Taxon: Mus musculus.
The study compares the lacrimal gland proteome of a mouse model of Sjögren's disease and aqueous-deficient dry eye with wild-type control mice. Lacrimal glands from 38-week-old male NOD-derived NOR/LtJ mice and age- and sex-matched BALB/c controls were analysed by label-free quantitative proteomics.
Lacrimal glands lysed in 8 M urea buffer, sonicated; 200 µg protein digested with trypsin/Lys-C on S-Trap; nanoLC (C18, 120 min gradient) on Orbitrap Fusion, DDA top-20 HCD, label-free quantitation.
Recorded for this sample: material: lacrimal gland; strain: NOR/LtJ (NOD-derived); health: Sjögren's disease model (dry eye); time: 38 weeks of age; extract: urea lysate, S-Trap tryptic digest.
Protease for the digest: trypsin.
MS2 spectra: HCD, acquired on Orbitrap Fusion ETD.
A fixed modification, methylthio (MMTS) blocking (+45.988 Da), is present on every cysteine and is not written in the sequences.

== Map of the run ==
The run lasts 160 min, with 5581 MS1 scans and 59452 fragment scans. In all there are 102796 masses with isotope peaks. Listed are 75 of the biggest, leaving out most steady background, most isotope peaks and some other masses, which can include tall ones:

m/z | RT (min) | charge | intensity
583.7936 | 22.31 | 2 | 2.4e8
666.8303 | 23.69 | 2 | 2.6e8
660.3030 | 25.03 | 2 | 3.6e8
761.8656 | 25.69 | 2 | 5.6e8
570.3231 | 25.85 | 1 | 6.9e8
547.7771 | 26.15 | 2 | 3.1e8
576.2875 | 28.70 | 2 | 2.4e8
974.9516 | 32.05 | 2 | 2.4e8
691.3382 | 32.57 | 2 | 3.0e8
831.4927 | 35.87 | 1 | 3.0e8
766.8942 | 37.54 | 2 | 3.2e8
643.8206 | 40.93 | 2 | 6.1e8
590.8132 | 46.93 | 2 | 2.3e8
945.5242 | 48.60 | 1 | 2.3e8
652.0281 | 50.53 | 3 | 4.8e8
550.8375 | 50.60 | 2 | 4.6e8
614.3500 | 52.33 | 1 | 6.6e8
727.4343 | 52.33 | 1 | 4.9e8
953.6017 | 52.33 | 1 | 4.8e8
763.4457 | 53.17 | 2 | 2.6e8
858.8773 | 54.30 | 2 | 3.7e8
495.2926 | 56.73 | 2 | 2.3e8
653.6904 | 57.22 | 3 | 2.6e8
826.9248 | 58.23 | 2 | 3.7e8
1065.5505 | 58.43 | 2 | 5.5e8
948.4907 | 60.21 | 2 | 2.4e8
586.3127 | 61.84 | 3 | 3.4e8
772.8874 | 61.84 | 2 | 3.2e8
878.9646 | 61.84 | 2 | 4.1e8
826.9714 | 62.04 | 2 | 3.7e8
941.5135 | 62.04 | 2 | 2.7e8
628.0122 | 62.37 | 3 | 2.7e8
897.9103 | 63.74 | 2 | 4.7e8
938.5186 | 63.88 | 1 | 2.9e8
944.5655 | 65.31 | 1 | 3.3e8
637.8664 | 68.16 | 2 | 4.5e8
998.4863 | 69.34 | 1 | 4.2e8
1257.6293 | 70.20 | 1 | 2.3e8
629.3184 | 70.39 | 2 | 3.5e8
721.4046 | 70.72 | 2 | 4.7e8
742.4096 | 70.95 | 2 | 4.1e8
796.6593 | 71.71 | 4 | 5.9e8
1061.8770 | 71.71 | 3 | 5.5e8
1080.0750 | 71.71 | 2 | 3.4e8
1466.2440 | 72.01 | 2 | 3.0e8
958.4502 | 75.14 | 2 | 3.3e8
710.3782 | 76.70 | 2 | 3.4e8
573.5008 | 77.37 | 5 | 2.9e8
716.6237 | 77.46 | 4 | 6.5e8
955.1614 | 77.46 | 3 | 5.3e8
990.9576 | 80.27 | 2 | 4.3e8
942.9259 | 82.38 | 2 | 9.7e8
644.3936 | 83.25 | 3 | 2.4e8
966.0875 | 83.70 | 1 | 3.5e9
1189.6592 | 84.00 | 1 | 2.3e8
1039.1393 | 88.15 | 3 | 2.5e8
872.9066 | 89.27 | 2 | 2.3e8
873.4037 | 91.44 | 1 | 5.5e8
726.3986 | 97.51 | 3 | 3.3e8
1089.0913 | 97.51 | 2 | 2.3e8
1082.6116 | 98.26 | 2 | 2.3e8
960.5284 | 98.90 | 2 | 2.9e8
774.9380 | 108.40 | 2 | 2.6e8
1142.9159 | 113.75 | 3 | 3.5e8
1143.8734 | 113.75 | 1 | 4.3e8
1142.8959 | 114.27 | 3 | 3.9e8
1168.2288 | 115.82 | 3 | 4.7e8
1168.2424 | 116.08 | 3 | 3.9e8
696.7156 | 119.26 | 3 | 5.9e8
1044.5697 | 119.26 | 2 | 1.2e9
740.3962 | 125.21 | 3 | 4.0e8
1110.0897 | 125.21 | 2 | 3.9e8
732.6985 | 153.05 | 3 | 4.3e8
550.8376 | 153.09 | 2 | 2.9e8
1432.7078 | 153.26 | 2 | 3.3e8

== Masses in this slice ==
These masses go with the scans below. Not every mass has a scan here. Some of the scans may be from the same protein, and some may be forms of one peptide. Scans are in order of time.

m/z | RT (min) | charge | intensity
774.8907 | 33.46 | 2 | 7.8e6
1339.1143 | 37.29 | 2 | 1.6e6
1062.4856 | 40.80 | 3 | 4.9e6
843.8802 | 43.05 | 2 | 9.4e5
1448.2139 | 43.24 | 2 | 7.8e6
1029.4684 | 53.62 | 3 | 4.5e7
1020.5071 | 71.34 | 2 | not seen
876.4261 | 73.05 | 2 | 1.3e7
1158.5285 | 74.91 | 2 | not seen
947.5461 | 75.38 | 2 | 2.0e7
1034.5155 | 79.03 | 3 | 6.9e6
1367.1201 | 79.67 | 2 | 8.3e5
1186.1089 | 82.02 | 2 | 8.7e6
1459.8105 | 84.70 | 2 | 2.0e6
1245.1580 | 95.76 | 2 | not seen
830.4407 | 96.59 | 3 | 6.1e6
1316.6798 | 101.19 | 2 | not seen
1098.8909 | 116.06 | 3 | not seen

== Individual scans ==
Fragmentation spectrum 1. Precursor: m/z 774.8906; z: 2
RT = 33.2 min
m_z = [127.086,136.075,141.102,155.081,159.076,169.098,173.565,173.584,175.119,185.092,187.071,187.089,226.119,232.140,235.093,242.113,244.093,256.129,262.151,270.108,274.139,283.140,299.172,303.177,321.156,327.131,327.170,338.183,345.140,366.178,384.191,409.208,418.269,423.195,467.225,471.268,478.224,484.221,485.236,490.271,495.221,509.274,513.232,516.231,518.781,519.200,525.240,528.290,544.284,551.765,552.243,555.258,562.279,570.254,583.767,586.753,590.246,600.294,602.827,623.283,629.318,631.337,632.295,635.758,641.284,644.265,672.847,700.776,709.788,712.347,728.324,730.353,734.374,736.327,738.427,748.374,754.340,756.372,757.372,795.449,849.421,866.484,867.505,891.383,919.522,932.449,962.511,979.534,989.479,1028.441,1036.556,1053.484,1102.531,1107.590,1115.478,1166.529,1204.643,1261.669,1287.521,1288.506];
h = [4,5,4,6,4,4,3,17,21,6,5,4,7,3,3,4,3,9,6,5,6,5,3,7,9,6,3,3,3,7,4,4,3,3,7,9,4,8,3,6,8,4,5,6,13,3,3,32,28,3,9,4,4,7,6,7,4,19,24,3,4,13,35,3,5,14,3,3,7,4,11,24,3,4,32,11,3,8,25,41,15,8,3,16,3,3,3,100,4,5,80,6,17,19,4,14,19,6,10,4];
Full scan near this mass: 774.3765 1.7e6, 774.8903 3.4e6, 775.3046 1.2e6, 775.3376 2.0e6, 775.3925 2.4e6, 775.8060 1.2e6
Match: GETGPAGP[Oxidation]AGPIGPAGAR
Match confidence: 90%
Other contenders: none
From: Collagen alpha-1(I) chain (Col1a1, P11087)
Assignments: internal-GP-CO 127.086, internal-PA-CO 141.102, internal-GP 155.081, a2+ 159.076, internal-PA 169.098, y1+ 175.119, internal-P[Oxidation]A 185.092, b2+ 187.071, internal-GPA 226.119, internal-AGP[Oxidation] 242.113, internal-TGP 256.129, b3-H2O+ 270.108, internal-GPAG 283.140, y3+ 303.177, b4-H2O+ 327.131, b4+ 345.140, internal-PAGP[Oxidation]AG 467.225, y5+ 471.268, a6+ 485.236, y11++ 490.271, b6-H2O+ 495.221, internal-P[Oxidation]AGPIG 509.274, b6+ 513.232, y12++ 518.781, y6+ 528.290, b7-H2O+ 552.243, b7+ 570.254, y14++ 602.827, y15++ 631.337, b9-H2O+ 736.327, y8+ 738.427, b9+ 754.340, y9+ 795.449, y10+ 866.484, y11-NH3+ 962.511, y11+ 979.534, y12+ 1036.556, y13+ 1107.590, y14+ 1204.643, y15+ 1261.669

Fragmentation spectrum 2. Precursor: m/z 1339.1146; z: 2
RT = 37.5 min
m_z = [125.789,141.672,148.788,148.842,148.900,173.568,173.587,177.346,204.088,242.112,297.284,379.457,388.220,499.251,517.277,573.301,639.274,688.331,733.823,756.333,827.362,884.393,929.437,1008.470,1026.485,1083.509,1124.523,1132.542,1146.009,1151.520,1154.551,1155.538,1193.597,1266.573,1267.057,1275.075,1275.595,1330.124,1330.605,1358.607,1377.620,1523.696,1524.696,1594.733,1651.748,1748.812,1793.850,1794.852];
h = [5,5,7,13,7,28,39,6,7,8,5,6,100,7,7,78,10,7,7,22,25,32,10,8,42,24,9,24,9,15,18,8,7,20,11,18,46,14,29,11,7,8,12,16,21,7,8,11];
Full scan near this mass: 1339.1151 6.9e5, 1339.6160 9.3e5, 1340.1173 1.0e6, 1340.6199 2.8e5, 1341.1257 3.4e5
Match: GAP[Oxidation]GDRGEAGPP[Oxidation]GPAGFAGPP[Oxidation]GADGQP[Oxidation]GAK
Match confidence: 70%
Other contenders: something unlisted [30%]
From: Collagen alpha-1(I) chain (Col1a1, P11087), if the peptide is right
Assignments: b3+ 242.112, y4+ 388.220, y5-NH3+ 499.251, y6+ 573.301, y7+ 688.331, b8+ 756.333, b9+ 827.362, b10+ 884.393, y10+ 929.437, y11-H2O+ 1008.470, y11+ 1026.485, y12+ 1083.509, y25++ 1132.542, b13+ 1151.520, y13+ 1154.551, y28-NH3++ 1266.573, y28++ 1275.075, p-H2O++ 1330.124, p-NH3++ 1330.605, b17+ 1523.696, b17+ iso1 1524.696, b18+ 1594.733, b19+ 1651.748, b20+ 1748.812, y20+ 1793.850, y20+ iso1 1794.852

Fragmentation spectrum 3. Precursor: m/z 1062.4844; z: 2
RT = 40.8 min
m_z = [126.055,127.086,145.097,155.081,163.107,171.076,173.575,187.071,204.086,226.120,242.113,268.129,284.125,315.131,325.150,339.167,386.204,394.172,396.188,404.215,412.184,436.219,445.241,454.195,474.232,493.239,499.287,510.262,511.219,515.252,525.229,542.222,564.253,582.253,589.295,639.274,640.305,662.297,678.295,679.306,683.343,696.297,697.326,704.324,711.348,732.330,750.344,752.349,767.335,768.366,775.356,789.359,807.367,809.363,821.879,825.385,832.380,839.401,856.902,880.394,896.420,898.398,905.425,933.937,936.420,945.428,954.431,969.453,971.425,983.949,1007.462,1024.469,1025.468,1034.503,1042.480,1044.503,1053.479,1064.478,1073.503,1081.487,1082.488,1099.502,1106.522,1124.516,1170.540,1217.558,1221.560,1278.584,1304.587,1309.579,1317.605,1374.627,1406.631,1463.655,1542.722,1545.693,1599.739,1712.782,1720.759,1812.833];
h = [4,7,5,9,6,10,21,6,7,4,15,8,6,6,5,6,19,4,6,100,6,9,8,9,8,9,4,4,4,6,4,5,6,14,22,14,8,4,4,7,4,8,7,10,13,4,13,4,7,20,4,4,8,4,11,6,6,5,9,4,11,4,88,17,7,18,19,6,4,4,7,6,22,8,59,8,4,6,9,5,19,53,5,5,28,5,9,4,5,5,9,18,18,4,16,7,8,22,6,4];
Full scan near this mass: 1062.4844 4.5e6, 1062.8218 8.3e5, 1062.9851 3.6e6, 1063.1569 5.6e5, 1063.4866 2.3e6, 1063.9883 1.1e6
Match: GEAGPP[Oxidation]GPAGFAGP[Oxidation]P[Oxidation]GADGQP[Oxidation]GAK
Match confidence: 75%
Other contenders: something unlisted [25%]
From: Collagen alpha-1(I) chain (Col1a1, P11087), if the peptide is right
Assignments: internal-GP-CO 127.086, internal-GP 155.081, internal-P[Oxidation]G 171.076, b2+ 187.071, internal-AGP 226.120, internal-QP[Oxidation] 242.113, internal-GPP[Oxidation] 268.129, internal-GP[Oxidation]P[Oxidation] 284.125, b4+ 315.131, internal-GPP[Oxidation]G 325.150, internal-AGPP[Oxidation] 339.167, b5-H2O+ 394.172, internal-P[Oxidation]GPAG 396.188, b5+ 412.184, internal-PP[Oxidation]GPA 436.219, internal-PP[Oxidation]GPAG 493.239, b6+ 525.229, internal-P[Oxidation]GADGQ 542.222, b7+ 582.253, b8+ 679.306, b9-H2O+ 732.330, b9+ 750.344, b10-H2O+ 789.359, b10+ 807.367, y19++ 856.902, y20-H2O++ 896.420, y20++ 905.425, y21++ 933.937, b11-H2O+ 936.420, b11+ 954.431, y22++ 969.453, b12-H2O+ 1007.462, y11-H2O+ 1024.469, b12+ 1025.468, y11+ 1042.480, p-H2O++ 1053.479, b13-H2O+ 1064.478, y12-H2O+ 1081.487, b13+ 1082.488, y12+ 1099.502, y13+ 1170.540, y14+ 1317.605, y15+ 1374.627, y17+ 1542.722, y18+ 1599.739, y19+ 1712.782

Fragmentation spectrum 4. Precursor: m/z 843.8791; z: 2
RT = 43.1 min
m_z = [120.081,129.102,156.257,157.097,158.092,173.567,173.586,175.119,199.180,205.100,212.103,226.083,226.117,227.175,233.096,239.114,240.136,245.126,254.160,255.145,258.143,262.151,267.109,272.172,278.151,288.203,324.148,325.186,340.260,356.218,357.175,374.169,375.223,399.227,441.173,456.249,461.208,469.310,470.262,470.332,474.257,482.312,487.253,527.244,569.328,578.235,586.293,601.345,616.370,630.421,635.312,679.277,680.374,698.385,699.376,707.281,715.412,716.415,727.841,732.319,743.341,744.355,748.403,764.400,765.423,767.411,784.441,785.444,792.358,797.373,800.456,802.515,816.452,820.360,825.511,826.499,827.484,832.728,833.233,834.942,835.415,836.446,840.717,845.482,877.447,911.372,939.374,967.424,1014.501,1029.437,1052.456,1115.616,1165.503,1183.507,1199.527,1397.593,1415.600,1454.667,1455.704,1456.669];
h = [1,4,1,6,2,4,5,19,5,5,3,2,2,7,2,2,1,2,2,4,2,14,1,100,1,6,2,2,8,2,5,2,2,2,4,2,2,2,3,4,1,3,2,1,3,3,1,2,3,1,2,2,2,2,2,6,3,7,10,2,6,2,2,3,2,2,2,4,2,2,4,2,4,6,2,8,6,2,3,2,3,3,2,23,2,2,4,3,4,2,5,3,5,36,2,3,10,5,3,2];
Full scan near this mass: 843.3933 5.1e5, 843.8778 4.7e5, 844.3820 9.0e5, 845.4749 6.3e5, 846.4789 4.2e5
Match: TMPGGNDHEIFTDPR
Match confidence: 99%
Other contenders: none
From: Phosphomannomutase 2 (Pmm2, Q9Z2M7)
Assignments: F immonium 120.081, y1-NH3+ 158.092, y1+ 175.119, a2+ 205.100, internal-PGG 212.103, b2+ 233.096, y2-H2O+ 254.160, y2-NH3+ 255.145, y2+ 272.172, internal-PGGND 441.173, internal-FTDP 461.208, internal-PGGNDH 578.235, y5+ 635.312, y13++ 727.841, y6+ 748.403, y7+ 877.447, a9+ 911.372, b9+ 939.374, y8+ 1014.501, b10+ 1052.456, b11+ 1199.527, b13-H2O+ 1397.593, b13+ 1415.600, y13+ 1454.667

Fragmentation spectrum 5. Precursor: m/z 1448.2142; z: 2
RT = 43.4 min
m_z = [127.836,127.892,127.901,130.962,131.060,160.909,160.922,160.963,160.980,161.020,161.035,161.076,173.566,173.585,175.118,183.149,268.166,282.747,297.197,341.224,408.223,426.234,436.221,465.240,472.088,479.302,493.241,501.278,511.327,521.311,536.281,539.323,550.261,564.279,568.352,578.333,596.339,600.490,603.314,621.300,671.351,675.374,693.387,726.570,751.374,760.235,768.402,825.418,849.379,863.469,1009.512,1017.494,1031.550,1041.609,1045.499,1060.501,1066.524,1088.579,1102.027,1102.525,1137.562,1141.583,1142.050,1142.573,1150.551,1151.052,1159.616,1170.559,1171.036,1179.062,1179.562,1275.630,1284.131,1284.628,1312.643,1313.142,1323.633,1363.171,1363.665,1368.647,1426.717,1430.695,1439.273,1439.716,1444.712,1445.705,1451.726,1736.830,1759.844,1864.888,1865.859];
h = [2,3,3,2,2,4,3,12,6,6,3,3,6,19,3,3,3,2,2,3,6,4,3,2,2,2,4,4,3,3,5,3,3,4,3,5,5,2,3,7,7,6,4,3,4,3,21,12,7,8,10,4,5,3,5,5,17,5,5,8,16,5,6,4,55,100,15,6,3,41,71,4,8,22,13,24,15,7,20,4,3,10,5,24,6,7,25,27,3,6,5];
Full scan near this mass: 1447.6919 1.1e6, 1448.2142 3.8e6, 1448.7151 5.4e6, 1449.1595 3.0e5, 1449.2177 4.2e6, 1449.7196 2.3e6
Match: GLTGPIGPP[Oxidation]GPAGAP[Oxidation]GDKGEAGPSGPP[Oxidation]GPTGAR
Match confidence: 75%
Other contenders: something unlisted [25%]
From: Collagen alpha-1(I) chain (Col1a1, P11087), if the peptide is right
Assignments: y1+ 175.118, internal-GPI 268.166, b5-H2O+ 408.223, b5+ 426.234, internal-PP[Oxidation]GPA 436.221, internal-PP[Oxidation]GPAG 493.241, y5+ 501.278, a6+ 511.327, b6-H2O+ 521.311, b6+ 539.323, b7-H2O+ 578.333, b7+ 596.339, y7+ 671.351, b8-H2O+ 675.374, b8+ 693.387, y8-NH3+ 751.374, y8+ 768.402, y9+ 825.418, b10+ 863.469, y11+ 1009.512, b12+ 1031.550, y24++ 1045.499, y12+ 1066.524, b13+ 1088.579, y25++ 1102.027, y25++ iso1 1102.525, y13+ 1137.562, y26-NH3++ 1142.050, y26++ 1150.551, y26++ iso1 1151.052, b14+ 1159.616, y27-NH3++ 1170.559, y27++ 1179.062, y27++ iso1 1179.562, y29-NH3++ 1275.630, y29++ 1284.131, y29++ iso1 1284.628, y30++ 1312.643, y30++ iso1 1313.142, y15+ 1323.633, y31++ 1363.171, y31++ iso1 1363.665, b17-H2O+ 1426.717, p-NH3++ 1439.716, b17+ 1444.712, b17+ iso1 1445.705, y16+ 1451.726, y19+ 1736.830, y21+ 1864.888

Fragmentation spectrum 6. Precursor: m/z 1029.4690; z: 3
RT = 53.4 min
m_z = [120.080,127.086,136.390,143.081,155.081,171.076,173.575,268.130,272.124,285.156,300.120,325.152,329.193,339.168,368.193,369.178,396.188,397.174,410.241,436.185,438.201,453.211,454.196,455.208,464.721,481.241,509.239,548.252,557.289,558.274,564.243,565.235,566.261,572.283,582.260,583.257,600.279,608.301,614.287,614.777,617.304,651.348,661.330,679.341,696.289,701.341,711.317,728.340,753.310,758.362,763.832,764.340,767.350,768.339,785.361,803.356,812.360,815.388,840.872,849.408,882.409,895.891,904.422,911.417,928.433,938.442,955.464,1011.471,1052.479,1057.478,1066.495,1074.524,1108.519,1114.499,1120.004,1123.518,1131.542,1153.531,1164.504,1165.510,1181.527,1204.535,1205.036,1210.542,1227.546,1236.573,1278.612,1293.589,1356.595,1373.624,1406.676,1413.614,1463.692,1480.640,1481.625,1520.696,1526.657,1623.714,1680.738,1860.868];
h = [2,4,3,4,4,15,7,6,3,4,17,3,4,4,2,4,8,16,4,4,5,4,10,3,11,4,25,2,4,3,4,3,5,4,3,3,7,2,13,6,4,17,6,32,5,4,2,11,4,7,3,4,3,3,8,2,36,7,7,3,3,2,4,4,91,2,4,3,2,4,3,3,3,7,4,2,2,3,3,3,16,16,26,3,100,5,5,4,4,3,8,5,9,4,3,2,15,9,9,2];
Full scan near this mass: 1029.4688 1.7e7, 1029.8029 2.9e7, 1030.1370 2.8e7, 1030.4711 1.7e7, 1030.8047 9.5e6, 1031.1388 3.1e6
Match: GLP[Oxidation]GPP[Oxidation]GAP[Oxidation]GPQGFQGPP[Oxidation]GEP[Oxidation]GEP[Oxidation]GGSGPMGPR
Match confidence: 65%
Other contenders: something unlisted [35%]
From: Collagen alpha-1(I) chain (Col1a1, P11087), if the peptide is right
Assignments: F immonium 120.080, internal-GP-CO 127.086, internal-P[Oxidation]G-CO 143.081, internal-GP 155.081, internal-P[Oxidation]G 171.076, internal-P[Oxidation]GP 268.130, internal-P[Oxidation]GE 300.120, internal-GPP[Oxidation]G 325.152, y3+ 329.193, internal-PP[Oxidation]GA 339.168, internal-P[Oxidation]GPQ 396.188, internal-PP[Oxidation]GE 397.174, internal-P[Oxidation]GPP[Oxidation]G 438.201, internal-P[Oxidation]GPQG 453.211, y10++ 464.721, internal-P[Oxidation]GPP[Oxidation]GA 509.239, y5+ 557.289, internal-P[Oxidation]GPQGF 600.279, b7+ 608.301, a8+ 651.348, b8-H2O+ 661.330, b8+ 679.341, y7+ 701.341, y8+ 758.362, y16++ 763.832, y16++ iso1 764.340, y17-H2O++ 803.356, y17++ 812.360, y9+ 815.388, y18++ 840.872, b10+ 849.408, y19-H2O++ 895.891, y10-NH3+ 911.417, y10+ 928.433, y11+ 1057.478, b12+ 1074.524, y12+ 1114.499, b13+ 1131.542, y25++ 1204.535, y25++ iso1 1205.036, y13+ 1227.546, b14+ 1278.612, y14+ 1356.595, y29++ 1373.624, b15+ 1406.676, y15+ 1413.614, b16+ 1463.692, y16+ 1526.657, y17+ 1623.714, y18+ 1680.738

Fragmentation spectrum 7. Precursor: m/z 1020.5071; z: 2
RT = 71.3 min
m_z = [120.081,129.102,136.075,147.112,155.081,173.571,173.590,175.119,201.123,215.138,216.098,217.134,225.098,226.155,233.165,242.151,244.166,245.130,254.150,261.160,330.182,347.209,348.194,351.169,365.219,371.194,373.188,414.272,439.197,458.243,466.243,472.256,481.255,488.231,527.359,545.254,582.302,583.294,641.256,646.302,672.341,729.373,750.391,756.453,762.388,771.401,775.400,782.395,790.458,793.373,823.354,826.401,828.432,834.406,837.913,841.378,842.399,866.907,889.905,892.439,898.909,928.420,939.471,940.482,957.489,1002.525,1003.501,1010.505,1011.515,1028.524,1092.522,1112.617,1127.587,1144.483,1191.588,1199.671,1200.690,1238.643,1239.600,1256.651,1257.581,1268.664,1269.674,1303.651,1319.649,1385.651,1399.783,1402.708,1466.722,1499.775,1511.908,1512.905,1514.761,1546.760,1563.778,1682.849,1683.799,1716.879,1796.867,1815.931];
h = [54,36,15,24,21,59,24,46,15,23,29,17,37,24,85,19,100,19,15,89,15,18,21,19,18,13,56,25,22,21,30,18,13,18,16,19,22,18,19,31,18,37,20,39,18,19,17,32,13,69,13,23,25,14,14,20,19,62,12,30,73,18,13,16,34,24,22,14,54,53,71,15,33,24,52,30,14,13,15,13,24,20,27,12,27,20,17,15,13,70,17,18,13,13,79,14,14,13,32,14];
Match: HSVDSDSLSSELQQLGLPK
Match confidence: 90%
Other contenders: none
From: COMM domain-containing protein 4 (Commd4, Q9CQ02)
Assignments: y1-H2O+ 129.102, y1+ 147.112, b2+ 225.098, y2-H2O+ 226.155, y2+ 244.166, y4+ 414.272, b4+ 439.197, y5+ 527.359, b6+ 641.256, b8-H2O+ 823.354, b8+ 841.378, b16++ 842.399, b9+ 928.420, p-H2O++ 1011.515, y10+ 1112.617, b11+ 1144.483, y11+ 1199.671, b12+ 1257.581, b13+ 1385.651, y13+ 1399.783, b16+ 1683.799, y16+ 1716.879, b17+ 1796.867, y17+ 1815.931
Probable co-eluting peptide: FLSQPFQVAEVFTGHM[Oxidation]GK (2+, m/z 1020.01): b2+ 261.160, b3+ 348.194, y3+ 351.169, y4+ 488.231, y5+ 545.254, y6+ 646.302, y7+ 793.373, y8+ 892.439, y10+ 1092.522, y11+ 1191.588, y12+ 1319.649, y13+ 1466.722, y14+ 1563.778

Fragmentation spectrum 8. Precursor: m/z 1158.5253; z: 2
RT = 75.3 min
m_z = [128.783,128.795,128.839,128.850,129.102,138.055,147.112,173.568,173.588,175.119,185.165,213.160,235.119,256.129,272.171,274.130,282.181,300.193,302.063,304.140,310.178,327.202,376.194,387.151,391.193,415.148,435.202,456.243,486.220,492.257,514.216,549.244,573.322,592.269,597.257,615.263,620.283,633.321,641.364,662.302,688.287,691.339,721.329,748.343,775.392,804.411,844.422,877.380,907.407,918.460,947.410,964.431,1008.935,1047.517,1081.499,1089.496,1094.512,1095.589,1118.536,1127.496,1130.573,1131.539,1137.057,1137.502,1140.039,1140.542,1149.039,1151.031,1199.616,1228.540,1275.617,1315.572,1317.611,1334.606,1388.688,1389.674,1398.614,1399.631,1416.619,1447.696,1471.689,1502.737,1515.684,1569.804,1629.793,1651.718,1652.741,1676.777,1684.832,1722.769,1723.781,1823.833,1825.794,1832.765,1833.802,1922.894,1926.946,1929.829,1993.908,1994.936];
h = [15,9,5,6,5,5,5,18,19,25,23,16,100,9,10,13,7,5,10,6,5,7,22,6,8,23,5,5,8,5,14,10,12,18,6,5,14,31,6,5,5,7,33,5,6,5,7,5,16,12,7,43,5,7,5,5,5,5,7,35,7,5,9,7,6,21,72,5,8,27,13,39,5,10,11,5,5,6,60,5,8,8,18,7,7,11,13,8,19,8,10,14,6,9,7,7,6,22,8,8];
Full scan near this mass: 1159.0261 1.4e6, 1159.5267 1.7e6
Match: HPSAVTACNLDLENLVTDSNR isolated at M+1
Match confidence: 65%
Other contenders: HPSAVTACN[Deamidated]LDLENLVTDSNR [20%]; something unlisted [15%]
The extra dalton could be deamidation or an isotope peak.
From: Coatomer subunit gamma-1 (Copg1, Q9QZE5)
Assignments (best match): y1+ 175.119, b2+ 235.119, internal-PSA 256.129, b3-H2O+ 304.140, internal-NLV 327.202, y3+ 376.194, internal-NLDL 456.243, b5+ 492.257, y5+ 592.269, y6+ 691.339, y7+ 804.411, y8+ 918.460, y9+ 1047.517, y20++ 1089.496, b11-H2O+ 1137.502, p-H2O++ 1149.039, y11+ 1275.617, y12+ 1388.688, y13+ 1502.737, y14+ 1651.718, y15+ 1722.769, b16+ 1723.781, y16+ 1823.833, y17+ 1922.894, y18+ 1993.908

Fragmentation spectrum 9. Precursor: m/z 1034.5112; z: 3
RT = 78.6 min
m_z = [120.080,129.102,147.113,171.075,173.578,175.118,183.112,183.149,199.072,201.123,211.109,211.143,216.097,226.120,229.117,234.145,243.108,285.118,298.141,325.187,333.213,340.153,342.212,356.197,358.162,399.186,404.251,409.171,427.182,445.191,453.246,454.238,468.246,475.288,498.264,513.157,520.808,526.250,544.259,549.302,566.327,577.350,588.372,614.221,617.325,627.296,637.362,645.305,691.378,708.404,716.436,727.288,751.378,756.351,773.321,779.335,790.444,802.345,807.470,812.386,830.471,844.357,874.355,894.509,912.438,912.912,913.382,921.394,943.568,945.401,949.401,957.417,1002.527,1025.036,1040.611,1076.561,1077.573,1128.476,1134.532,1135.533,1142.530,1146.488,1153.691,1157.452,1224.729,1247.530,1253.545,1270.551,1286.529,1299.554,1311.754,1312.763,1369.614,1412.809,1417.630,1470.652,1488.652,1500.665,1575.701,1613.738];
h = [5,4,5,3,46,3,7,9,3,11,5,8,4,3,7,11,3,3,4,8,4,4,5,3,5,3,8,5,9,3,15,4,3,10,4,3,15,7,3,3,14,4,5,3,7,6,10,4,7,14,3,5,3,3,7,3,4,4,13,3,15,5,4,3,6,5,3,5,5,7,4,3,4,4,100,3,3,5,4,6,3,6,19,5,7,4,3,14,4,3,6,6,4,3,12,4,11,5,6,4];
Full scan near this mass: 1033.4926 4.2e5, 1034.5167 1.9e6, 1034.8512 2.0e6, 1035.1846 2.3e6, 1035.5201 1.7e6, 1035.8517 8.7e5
Match: EVESVTPEHCIFASNTSALPINQIAAVSK
Match confidence: 99%
Other contenders: none
From: Trifunctional enzyme subunit alpha, mitochondrial (Hadha, Q8BMS1)
Assignments: F immonium 120.080, y1-H2O+ 129.102, y1+ 147.113, internal-LP-CO 183.149, a2+ 201.123, b2-H2O+ 211.109, internal-LP 211.143, internal-NT 216.097, b2+ 229.117, y2+ 234.145, internal-NQ 243.108, internal-PIN 325.187, y3+ 333.213, b3-H2O+ 340.153, b3+ 358.162, y4+ 404.251, b4-H2O+ 427.182, b4+ 445.191, internal-PINQ 453.246, y5+ 475.288, internal-PEHC 513.157, y10++ 520.808, b5-H2O+ 526.250, b5+ 544.259, internal-PINQI 566.327, y11++ 577.350, y6+ 588.372, b6-H2O+ 627.296, internal-PINQIA 637.362, b6+ 645.305, y7+ 716.436, b14-H2O++ 779.335, y8+ 830.471, y9+ 943.568, y10+ 1040.611, y11+ 1153.691, b10+ 1157.452, y12+ 1224.729, b11+ 1270.551, y13+ 1311.754, y13+ iso1 1312.763, y14+ 1412.809, b12+ 1417.630, b13-H2O+ 1470.652, b13+ 1488.652, b14+ 1575.701

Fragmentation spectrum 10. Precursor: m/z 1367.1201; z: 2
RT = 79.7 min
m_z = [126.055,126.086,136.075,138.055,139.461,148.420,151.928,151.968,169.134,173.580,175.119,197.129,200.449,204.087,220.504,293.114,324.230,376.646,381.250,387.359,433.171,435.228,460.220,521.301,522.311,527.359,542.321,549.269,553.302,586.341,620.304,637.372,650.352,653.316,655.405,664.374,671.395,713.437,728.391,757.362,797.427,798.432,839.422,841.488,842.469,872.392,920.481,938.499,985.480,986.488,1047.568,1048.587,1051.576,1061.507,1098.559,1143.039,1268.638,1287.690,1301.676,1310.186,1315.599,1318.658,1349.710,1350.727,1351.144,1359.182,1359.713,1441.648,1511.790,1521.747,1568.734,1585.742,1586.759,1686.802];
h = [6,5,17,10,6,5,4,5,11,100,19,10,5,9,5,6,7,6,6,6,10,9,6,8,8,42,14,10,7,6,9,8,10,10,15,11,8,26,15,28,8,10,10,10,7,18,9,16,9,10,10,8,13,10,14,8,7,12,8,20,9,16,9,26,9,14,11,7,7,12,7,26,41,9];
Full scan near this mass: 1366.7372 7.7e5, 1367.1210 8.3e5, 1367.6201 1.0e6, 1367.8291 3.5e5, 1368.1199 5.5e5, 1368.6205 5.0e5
Match: YESAYGTQFTPCQLLLDHANNSSK
Match confidence: 90%
Other contenders: none
From: Trifunctional enzyme subunit alpha, mitochondrial (Hadha, Q8BMS1)
Assignments: Y immonium 136.075, b2+ 293.114, b4-H2O+ 433.171, y5+ 549.269, y6+ 620.304, y7+ 757.362, y8+ 872.392, y9+ 985.480, y9+ iso1 986.488, y10+ 1098.559, y14-NH3+ 1568.734, y14+ 1585.742, y14+ iso1 1586.759, y15+ 1686.802

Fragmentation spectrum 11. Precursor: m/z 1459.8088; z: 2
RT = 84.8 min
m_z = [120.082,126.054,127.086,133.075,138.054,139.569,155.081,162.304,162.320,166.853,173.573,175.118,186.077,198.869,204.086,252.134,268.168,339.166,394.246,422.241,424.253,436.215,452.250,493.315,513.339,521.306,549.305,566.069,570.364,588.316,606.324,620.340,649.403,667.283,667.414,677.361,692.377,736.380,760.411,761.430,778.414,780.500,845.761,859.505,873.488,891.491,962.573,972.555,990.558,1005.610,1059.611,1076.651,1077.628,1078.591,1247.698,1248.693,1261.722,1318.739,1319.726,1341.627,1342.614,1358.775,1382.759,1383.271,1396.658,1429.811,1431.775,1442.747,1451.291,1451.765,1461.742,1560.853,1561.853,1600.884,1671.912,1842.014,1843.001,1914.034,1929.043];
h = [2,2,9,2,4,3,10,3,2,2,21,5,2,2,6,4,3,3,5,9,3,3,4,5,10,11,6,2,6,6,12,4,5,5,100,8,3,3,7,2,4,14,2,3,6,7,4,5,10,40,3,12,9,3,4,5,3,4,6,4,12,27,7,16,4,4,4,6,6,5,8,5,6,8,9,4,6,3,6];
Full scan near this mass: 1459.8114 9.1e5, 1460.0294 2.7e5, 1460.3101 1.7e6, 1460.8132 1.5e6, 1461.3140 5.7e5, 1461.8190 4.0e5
Match: GPPPSGIATLVSGIAGGGAPGQAPGALPGPGLVK
Match confidence: 99%
Other contenders: none
From: Dynactin subunit 1 (Dctn1, E9Q586)
Assignments: a2+ 127.086, b2+ 155.081, b3+ 252.134, internal-PPSG 339.166, internal-PGPGL 422.241, b5+ 436.215, internal-PPSGI 452.250, y5+ 513.339, internal-PGPGLV 521.306, internal-PPPSGI 549.305, y6+ 570.364, b7-H2O+ 588.316, b7+ 606.324, y7+ 667.414, b8+ 677.361, b9-H2O+ 760.411, b9+ 778.414, y8+ 780.500, b10-H2O+ 873.488, b10+ 891.491, b11-H2O+ 972.555, b11+ 990.558, y11+ 1005.610, y12-NH3+ 1059.611, y12+ 1076.651, b14+ 1247.698, b14+ iso1 1248.693, y14+ 1261.722, b15+ 1318.739, y15+ 1358.775, y32++ 1382.759, y32++ iso1 1383.271, y16+ 1429.811, p-NH3++ 1451.291, b19+ 1560.853, b19+ iso1 1561.853, y19+ 1600.884, y20+ 1671.912, y22+ 1842.014, b22+ 1843.001, b23+ 1914.034, y23+ 1929.043

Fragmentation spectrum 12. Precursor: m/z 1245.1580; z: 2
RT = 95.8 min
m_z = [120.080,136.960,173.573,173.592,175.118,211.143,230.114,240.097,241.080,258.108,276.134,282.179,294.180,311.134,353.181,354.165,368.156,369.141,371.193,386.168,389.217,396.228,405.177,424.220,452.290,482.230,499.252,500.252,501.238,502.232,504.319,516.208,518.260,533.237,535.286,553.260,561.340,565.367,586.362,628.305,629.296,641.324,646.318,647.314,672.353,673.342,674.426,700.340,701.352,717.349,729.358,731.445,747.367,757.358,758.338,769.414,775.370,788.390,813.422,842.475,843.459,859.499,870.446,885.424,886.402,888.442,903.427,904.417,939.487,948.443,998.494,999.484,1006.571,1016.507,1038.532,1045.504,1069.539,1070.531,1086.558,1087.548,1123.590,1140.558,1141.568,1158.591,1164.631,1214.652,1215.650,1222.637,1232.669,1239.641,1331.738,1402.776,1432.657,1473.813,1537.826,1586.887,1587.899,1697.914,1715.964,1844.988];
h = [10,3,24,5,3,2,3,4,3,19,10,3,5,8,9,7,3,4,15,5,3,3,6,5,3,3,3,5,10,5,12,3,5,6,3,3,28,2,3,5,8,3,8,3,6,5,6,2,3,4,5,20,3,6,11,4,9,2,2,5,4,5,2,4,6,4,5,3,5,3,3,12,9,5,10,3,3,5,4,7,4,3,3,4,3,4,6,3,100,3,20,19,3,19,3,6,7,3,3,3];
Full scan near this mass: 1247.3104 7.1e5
Match: QEIFQEQLAAVPEFQGLGPLFK
Match confidence: 99%
Other contenders: none
From: Coatomer subunit gamma-1 (Copg1, Q9QZE5)
Assignments: F immonium 120.080, internal-PL 211.143, a2+ 230.114, b2-H2O+ 240.097, b2-NH3+ 241.080, b2+ 258.108, internal-FQ 276.134, y2+ 294.180, b3-H2O+ 353.181, b3-NH3+ 354.165, internal-QEQ-H2O 368.156, b3+ 371.193, internal-QEQ 386.168, internal-IFQ 389.217, internal-FQE 405.177, internal-QEQL 499.252, b4-H2O+ 500.252, b4-NH3+ 501.238, internal-PEFQ 502.232, y4+ 504.319, b4+ 518.260, internal-FQEQ 533.237, y5+ 561.340, b5-H2O+ 628.305, b5-NH3+ 629.296, b5+ 646.318, y6+ 674.426, y7+ 731.445, a6+ 747.367, b6-H2O+ 757.358, b6-NH3+ 758.338, b6+ 775.370, y8-NH3+ 842.475, y8+ 859.499, b7-H2O+ 885.424, b7-NH3+ 886.402, b7+ 903.427, b8-H2O+ 998.494, b8-NH3+ 999.484, y9+ 1006.571, b8+ 1016.507, b9-H2O+ 1069.539, b9-NH3+ 1070.531, b9+ 1087.548, b10-H2O+ 1140.558, b10-NH3+ 1141.568, b10+ 1158.591, y11-H2O+ 1214.652, y11-NH3+ 1215.650, y11+ 1232.669, b11-H2O+ 1239.641, y12+ 1331.738, y13+ 1402.776, y14+ 1473.813, y15+ 1586.887, y15+ iso1 1587.899, y16-NH3+ 1697.914

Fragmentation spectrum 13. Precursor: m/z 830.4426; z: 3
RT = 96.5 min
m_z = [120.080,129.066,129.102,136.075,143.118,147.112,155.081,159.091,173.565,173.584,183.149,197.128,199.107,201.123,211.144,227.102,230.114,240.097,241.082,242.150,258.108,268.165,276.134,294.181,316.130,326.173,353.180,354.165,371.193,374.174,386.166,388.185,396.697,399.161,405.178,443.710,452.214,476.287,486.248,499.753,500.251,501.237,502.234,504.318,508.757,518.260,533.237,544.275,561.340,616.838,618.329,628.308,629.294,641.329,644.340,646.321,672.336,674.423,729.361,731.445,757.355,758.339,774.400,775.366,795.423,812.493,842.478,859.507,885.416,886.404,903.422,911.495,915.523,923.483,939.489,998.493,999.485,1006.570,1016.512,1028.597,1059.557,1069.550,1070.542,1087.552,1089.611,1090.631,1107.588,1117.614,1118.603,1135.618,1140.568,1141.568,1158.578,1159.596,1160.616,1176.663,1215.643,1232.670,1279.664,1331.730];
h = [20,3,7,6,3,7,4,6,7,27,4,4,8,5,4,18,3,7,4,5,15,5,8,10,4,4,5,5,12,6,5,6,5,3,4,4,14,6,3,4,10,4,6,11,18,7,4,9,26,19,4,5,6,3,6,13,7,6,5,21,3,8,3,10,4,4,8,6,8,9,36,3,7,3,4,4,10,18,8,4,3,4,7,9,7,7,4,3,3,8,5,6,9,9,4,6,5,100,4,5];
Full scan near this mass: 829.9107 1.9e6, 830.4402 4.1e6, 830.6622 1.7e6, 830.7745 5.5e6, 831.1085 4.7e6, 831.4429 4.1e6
Same neutral mass as scan 12, in a different charge state. Recurring here: scan 12's y4+, y5+, y6+, y7+, y8+, y9+, y11+ and y12+.
Match: QEIFQEQLAAVPEFQGLGPLFK
Match confidence: 99%
Other contenders: none
From: Coatomer subunit gamma-1 (Copg1, Q9QZE5)
Assignments: F immonium 120.080, y1-H2O+ 129.102, y1+ 147.112, internal-GP 155.081, internal-PL-CO 183.149, internal-VP 197.128, internal-PE-CO 199.107, internal-PL 211.144, internal-PE 227.102, a2+ 230.114, b2-H2O+ 240.097, b2-NH3+ 241.082, internal-QL 242.150, b2+ 258.108, internal-AVP 268.165, internal-FQ 276.134, y2+ 294.181, internal-VPE 326.173, b3-H2O+ 353.180, b3-NH3+ 354.165, b3+ 371.193, internal-PEF 374.174, internal-QEQ 386.166, internal-FQE 405.178, b4-H2O+ 500.251, b4-NH3+ 501.237, internal-PEFQ 502.234, y4+ 504.318, b4+ 518.260, internal-FQEQ 533.237, y5+ 561.340, y11++ 616.838, a5+ 618.329, b5-H2O+ 628.308, b5-NH3+ 629.294, b5+ 646.321, internal-PEFQGL 672.336, y6+ 674.423, y7+ 731.445, b6-H2O+ 757.355, b6-NH3+ 758.339, b6+ 775.366, y8-NH3+ 842.478, y8+ 859.507, b7-H2O+ 885.416, b7-NH3+ 886.404, b7+ 903.422, b8-H2O+ 998.493, b8-NH3+ 999.485, y9+ 1006.570, b8+ 1016.512, b9+ 1087.552, y10-H2O+ 1117.614, y10+ 1135.618, b10-H2O+ 1140.568, b10-H2O+ iso1 1141.568, b10+ 1158.578, y11-NH3+ 1215.643, y11+ 1232.670, y12+ 1331.730

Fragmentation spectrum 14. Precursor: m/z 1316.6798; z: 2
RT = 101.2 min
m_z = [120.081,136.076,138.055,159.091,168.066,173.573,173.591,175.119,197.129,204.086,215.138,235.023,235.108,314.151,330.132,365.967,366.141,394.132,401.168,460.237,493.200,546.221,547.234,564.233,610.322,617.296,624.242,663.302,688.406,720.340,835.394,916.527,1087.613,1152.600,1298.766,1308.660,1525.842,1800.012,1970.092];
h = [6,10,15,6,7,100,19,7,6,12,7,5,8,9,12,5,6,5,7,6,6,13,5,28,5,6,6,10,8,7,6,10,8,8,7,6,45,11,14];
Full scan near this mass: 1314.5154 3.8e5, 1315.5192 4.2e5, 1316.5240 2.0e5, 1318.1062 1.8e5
Match: YAVDDVPFSIPAAAEVADLSNIINK
Match confidence: 90%
Other contenders: none
From: Ribosome biogenesis protein WDR12 (Wdr12, Q9JJA4)
Assignments: F immonium 120.081, Y immonium 136.076, b2+ 235.108, internal-VDD 330.132, internal-AVDD 401.168, b5-H2O+ 546.221, b5+ 564.233, b6+ 663.302, y6+ 688.406, y8+ 916.527, y15+ 1525.842, y19+ 1970.092

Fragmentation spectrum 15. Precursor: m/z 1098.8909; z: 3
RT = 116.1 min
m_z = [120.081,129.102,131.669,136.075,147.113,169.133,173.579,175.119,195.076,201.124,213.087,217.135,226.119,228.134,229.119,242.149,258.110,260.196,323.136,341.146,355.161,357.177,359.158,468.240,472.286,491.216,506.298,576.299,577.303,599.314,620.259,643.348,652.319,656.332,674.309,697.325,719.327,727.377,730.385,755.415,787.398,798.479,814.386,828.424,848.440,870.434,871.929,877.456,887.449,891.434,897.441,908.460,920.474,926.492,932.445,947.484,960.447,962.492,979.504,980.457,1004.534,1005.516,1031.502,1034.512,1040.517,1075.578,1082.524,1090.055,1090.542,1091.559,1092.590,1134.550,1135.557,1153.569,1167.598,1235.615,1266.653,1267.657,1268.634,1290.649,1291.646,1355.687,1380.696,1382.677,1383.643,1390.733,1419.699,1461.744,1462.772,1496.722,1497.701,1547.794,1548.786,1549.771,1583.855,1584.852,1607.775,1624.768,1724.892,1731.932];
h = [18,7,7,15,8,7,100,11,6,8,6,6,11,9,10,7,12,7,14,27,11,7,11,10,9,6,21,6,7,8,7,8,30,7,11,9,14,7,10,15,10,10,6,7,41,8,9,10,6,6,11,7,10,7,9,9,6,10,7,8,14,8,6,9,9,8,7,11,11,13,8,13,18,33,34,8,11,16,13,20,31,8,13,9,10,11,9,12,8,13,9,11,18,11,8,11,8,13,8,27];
Match: ETQVQELMGLVETLVQNN[Deamidated]GGLYFSHPVYK
Match confidence: 80%
Other contenders: something unlisted [20%]
From: GTPase, IMAP family member 7 (Gimap7, Q8R379), if the peptide is right
Assignments: F immonium 120.081, y1-H2O+ 129.102, Y immonium 136.075, y1+ 147.113, b2-H2O+ 213.087, b3-H2O+ 341.146, b3+ 359.158, y4+ 506.298, y9++ 577.303, y5+ 643.348, b6-H2O+ 697.325, y6+ 730.385, b7+ 828.424, y7+ 877.456, y26+++ 979.504, y8+ 1040.517, y11+ 1267.657, y23++ 1290.649, y12+ 1382.677, y13+ 1496.722, y14-NH3+ 1607.775, y14+ 1624.768

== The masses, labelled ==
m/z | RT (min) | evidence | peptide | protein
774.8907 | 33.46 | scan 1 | GETGPAGP[Oxidation]AGPIGPAGAR | Col1a1
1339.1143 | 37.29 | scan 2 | GAP[Oxidation]GDRGEAGPP[Oxidation]GPAGFAGPP[Oxidation]GADGQP[Oxidation]GAK (uncertain) | Col1a1, if the peptide is right
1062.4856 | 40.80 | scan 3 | GEAGPP[Oxidation]GPAGFAGP[Oxidation]P[Oxidation]GADGQP[Oxidation]GAK (uncertain) | Col1a1, if the peptide is right
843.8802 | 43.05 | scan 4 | TMPGGNDHEIFTDPR | Pmm2
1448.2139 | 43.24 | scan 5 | GLTGPIGPP[Oxidation]GPAGAP[Oxidation]GDKGEAGPSGPP[Oxidation]GPTGAR (uncertain) | Col1a1, if the peptide is right
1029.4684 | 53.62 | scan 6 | GLP[Oxidation]GPP[Oxidation]GAP[Oxidation]GPQGFQGPP[Oxidation]GEP[Oxidation]GEP[Oxidation]GGSGPMGPR (uncertain) | Col1a1, if the peptide is right
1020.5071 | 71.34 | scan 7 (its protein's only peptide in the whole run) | HSVDSDSLSSELQQLGLPK | Commd4 (rests on one peptide)
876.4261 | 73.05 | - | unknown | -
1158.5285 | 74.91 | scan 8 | HPSAVTACNLDLENLVTDSNR isolated at M+1 (uncertain) | Copg1
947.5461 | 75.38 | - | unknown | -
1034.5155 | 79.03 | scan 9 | EVESVTPEHCIFASNTSALPINQIAAVSK | Hadha
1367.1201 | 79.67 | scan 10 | YESAYGTQFTPCQLLLDHANNSSK | Hadha
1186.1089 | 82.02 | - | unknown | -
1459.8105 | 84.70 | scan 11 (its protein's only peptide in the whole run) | GPPPSGIATLVSGIAGGGAPGQAPGALPGPGLVK | Dctn1 (rests on one peptide)
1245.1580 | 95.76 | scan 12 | QEIFQEQLAAVPEFQGLGPLFK | Copg1
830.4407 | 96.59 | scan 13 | QEIFQEQLAAVPEFQGLGPLFK | Copg1
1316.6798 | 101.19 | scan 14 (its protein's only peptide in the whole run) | YAVDDVPFSIPAAAEVADLSNIINK | Wdr12 (rests on one peptide)
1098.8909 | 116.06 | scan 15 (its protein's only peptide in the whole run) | ETQVQELMGLVETLVQNN[Deamidated]GGLYFSHPVYK (uncertain) | Gimap7, if the peptide is right (rests on one peptide)

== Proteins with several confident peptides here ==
- Scans 8, 12 and 13: 2 peptides of Coatomer subunit gamma-1 (Copg1, Q9QZE5). These scans cover residues 318-338 and 610-631 of its 874 residues.
- Scans 9 and 10: 2 peptides of Trifunctional enzyme subunit alpha, mitochondrial (Hadha, Q8BMS1). These scans cover residues 461-489 and 736-759 of its 763 residues.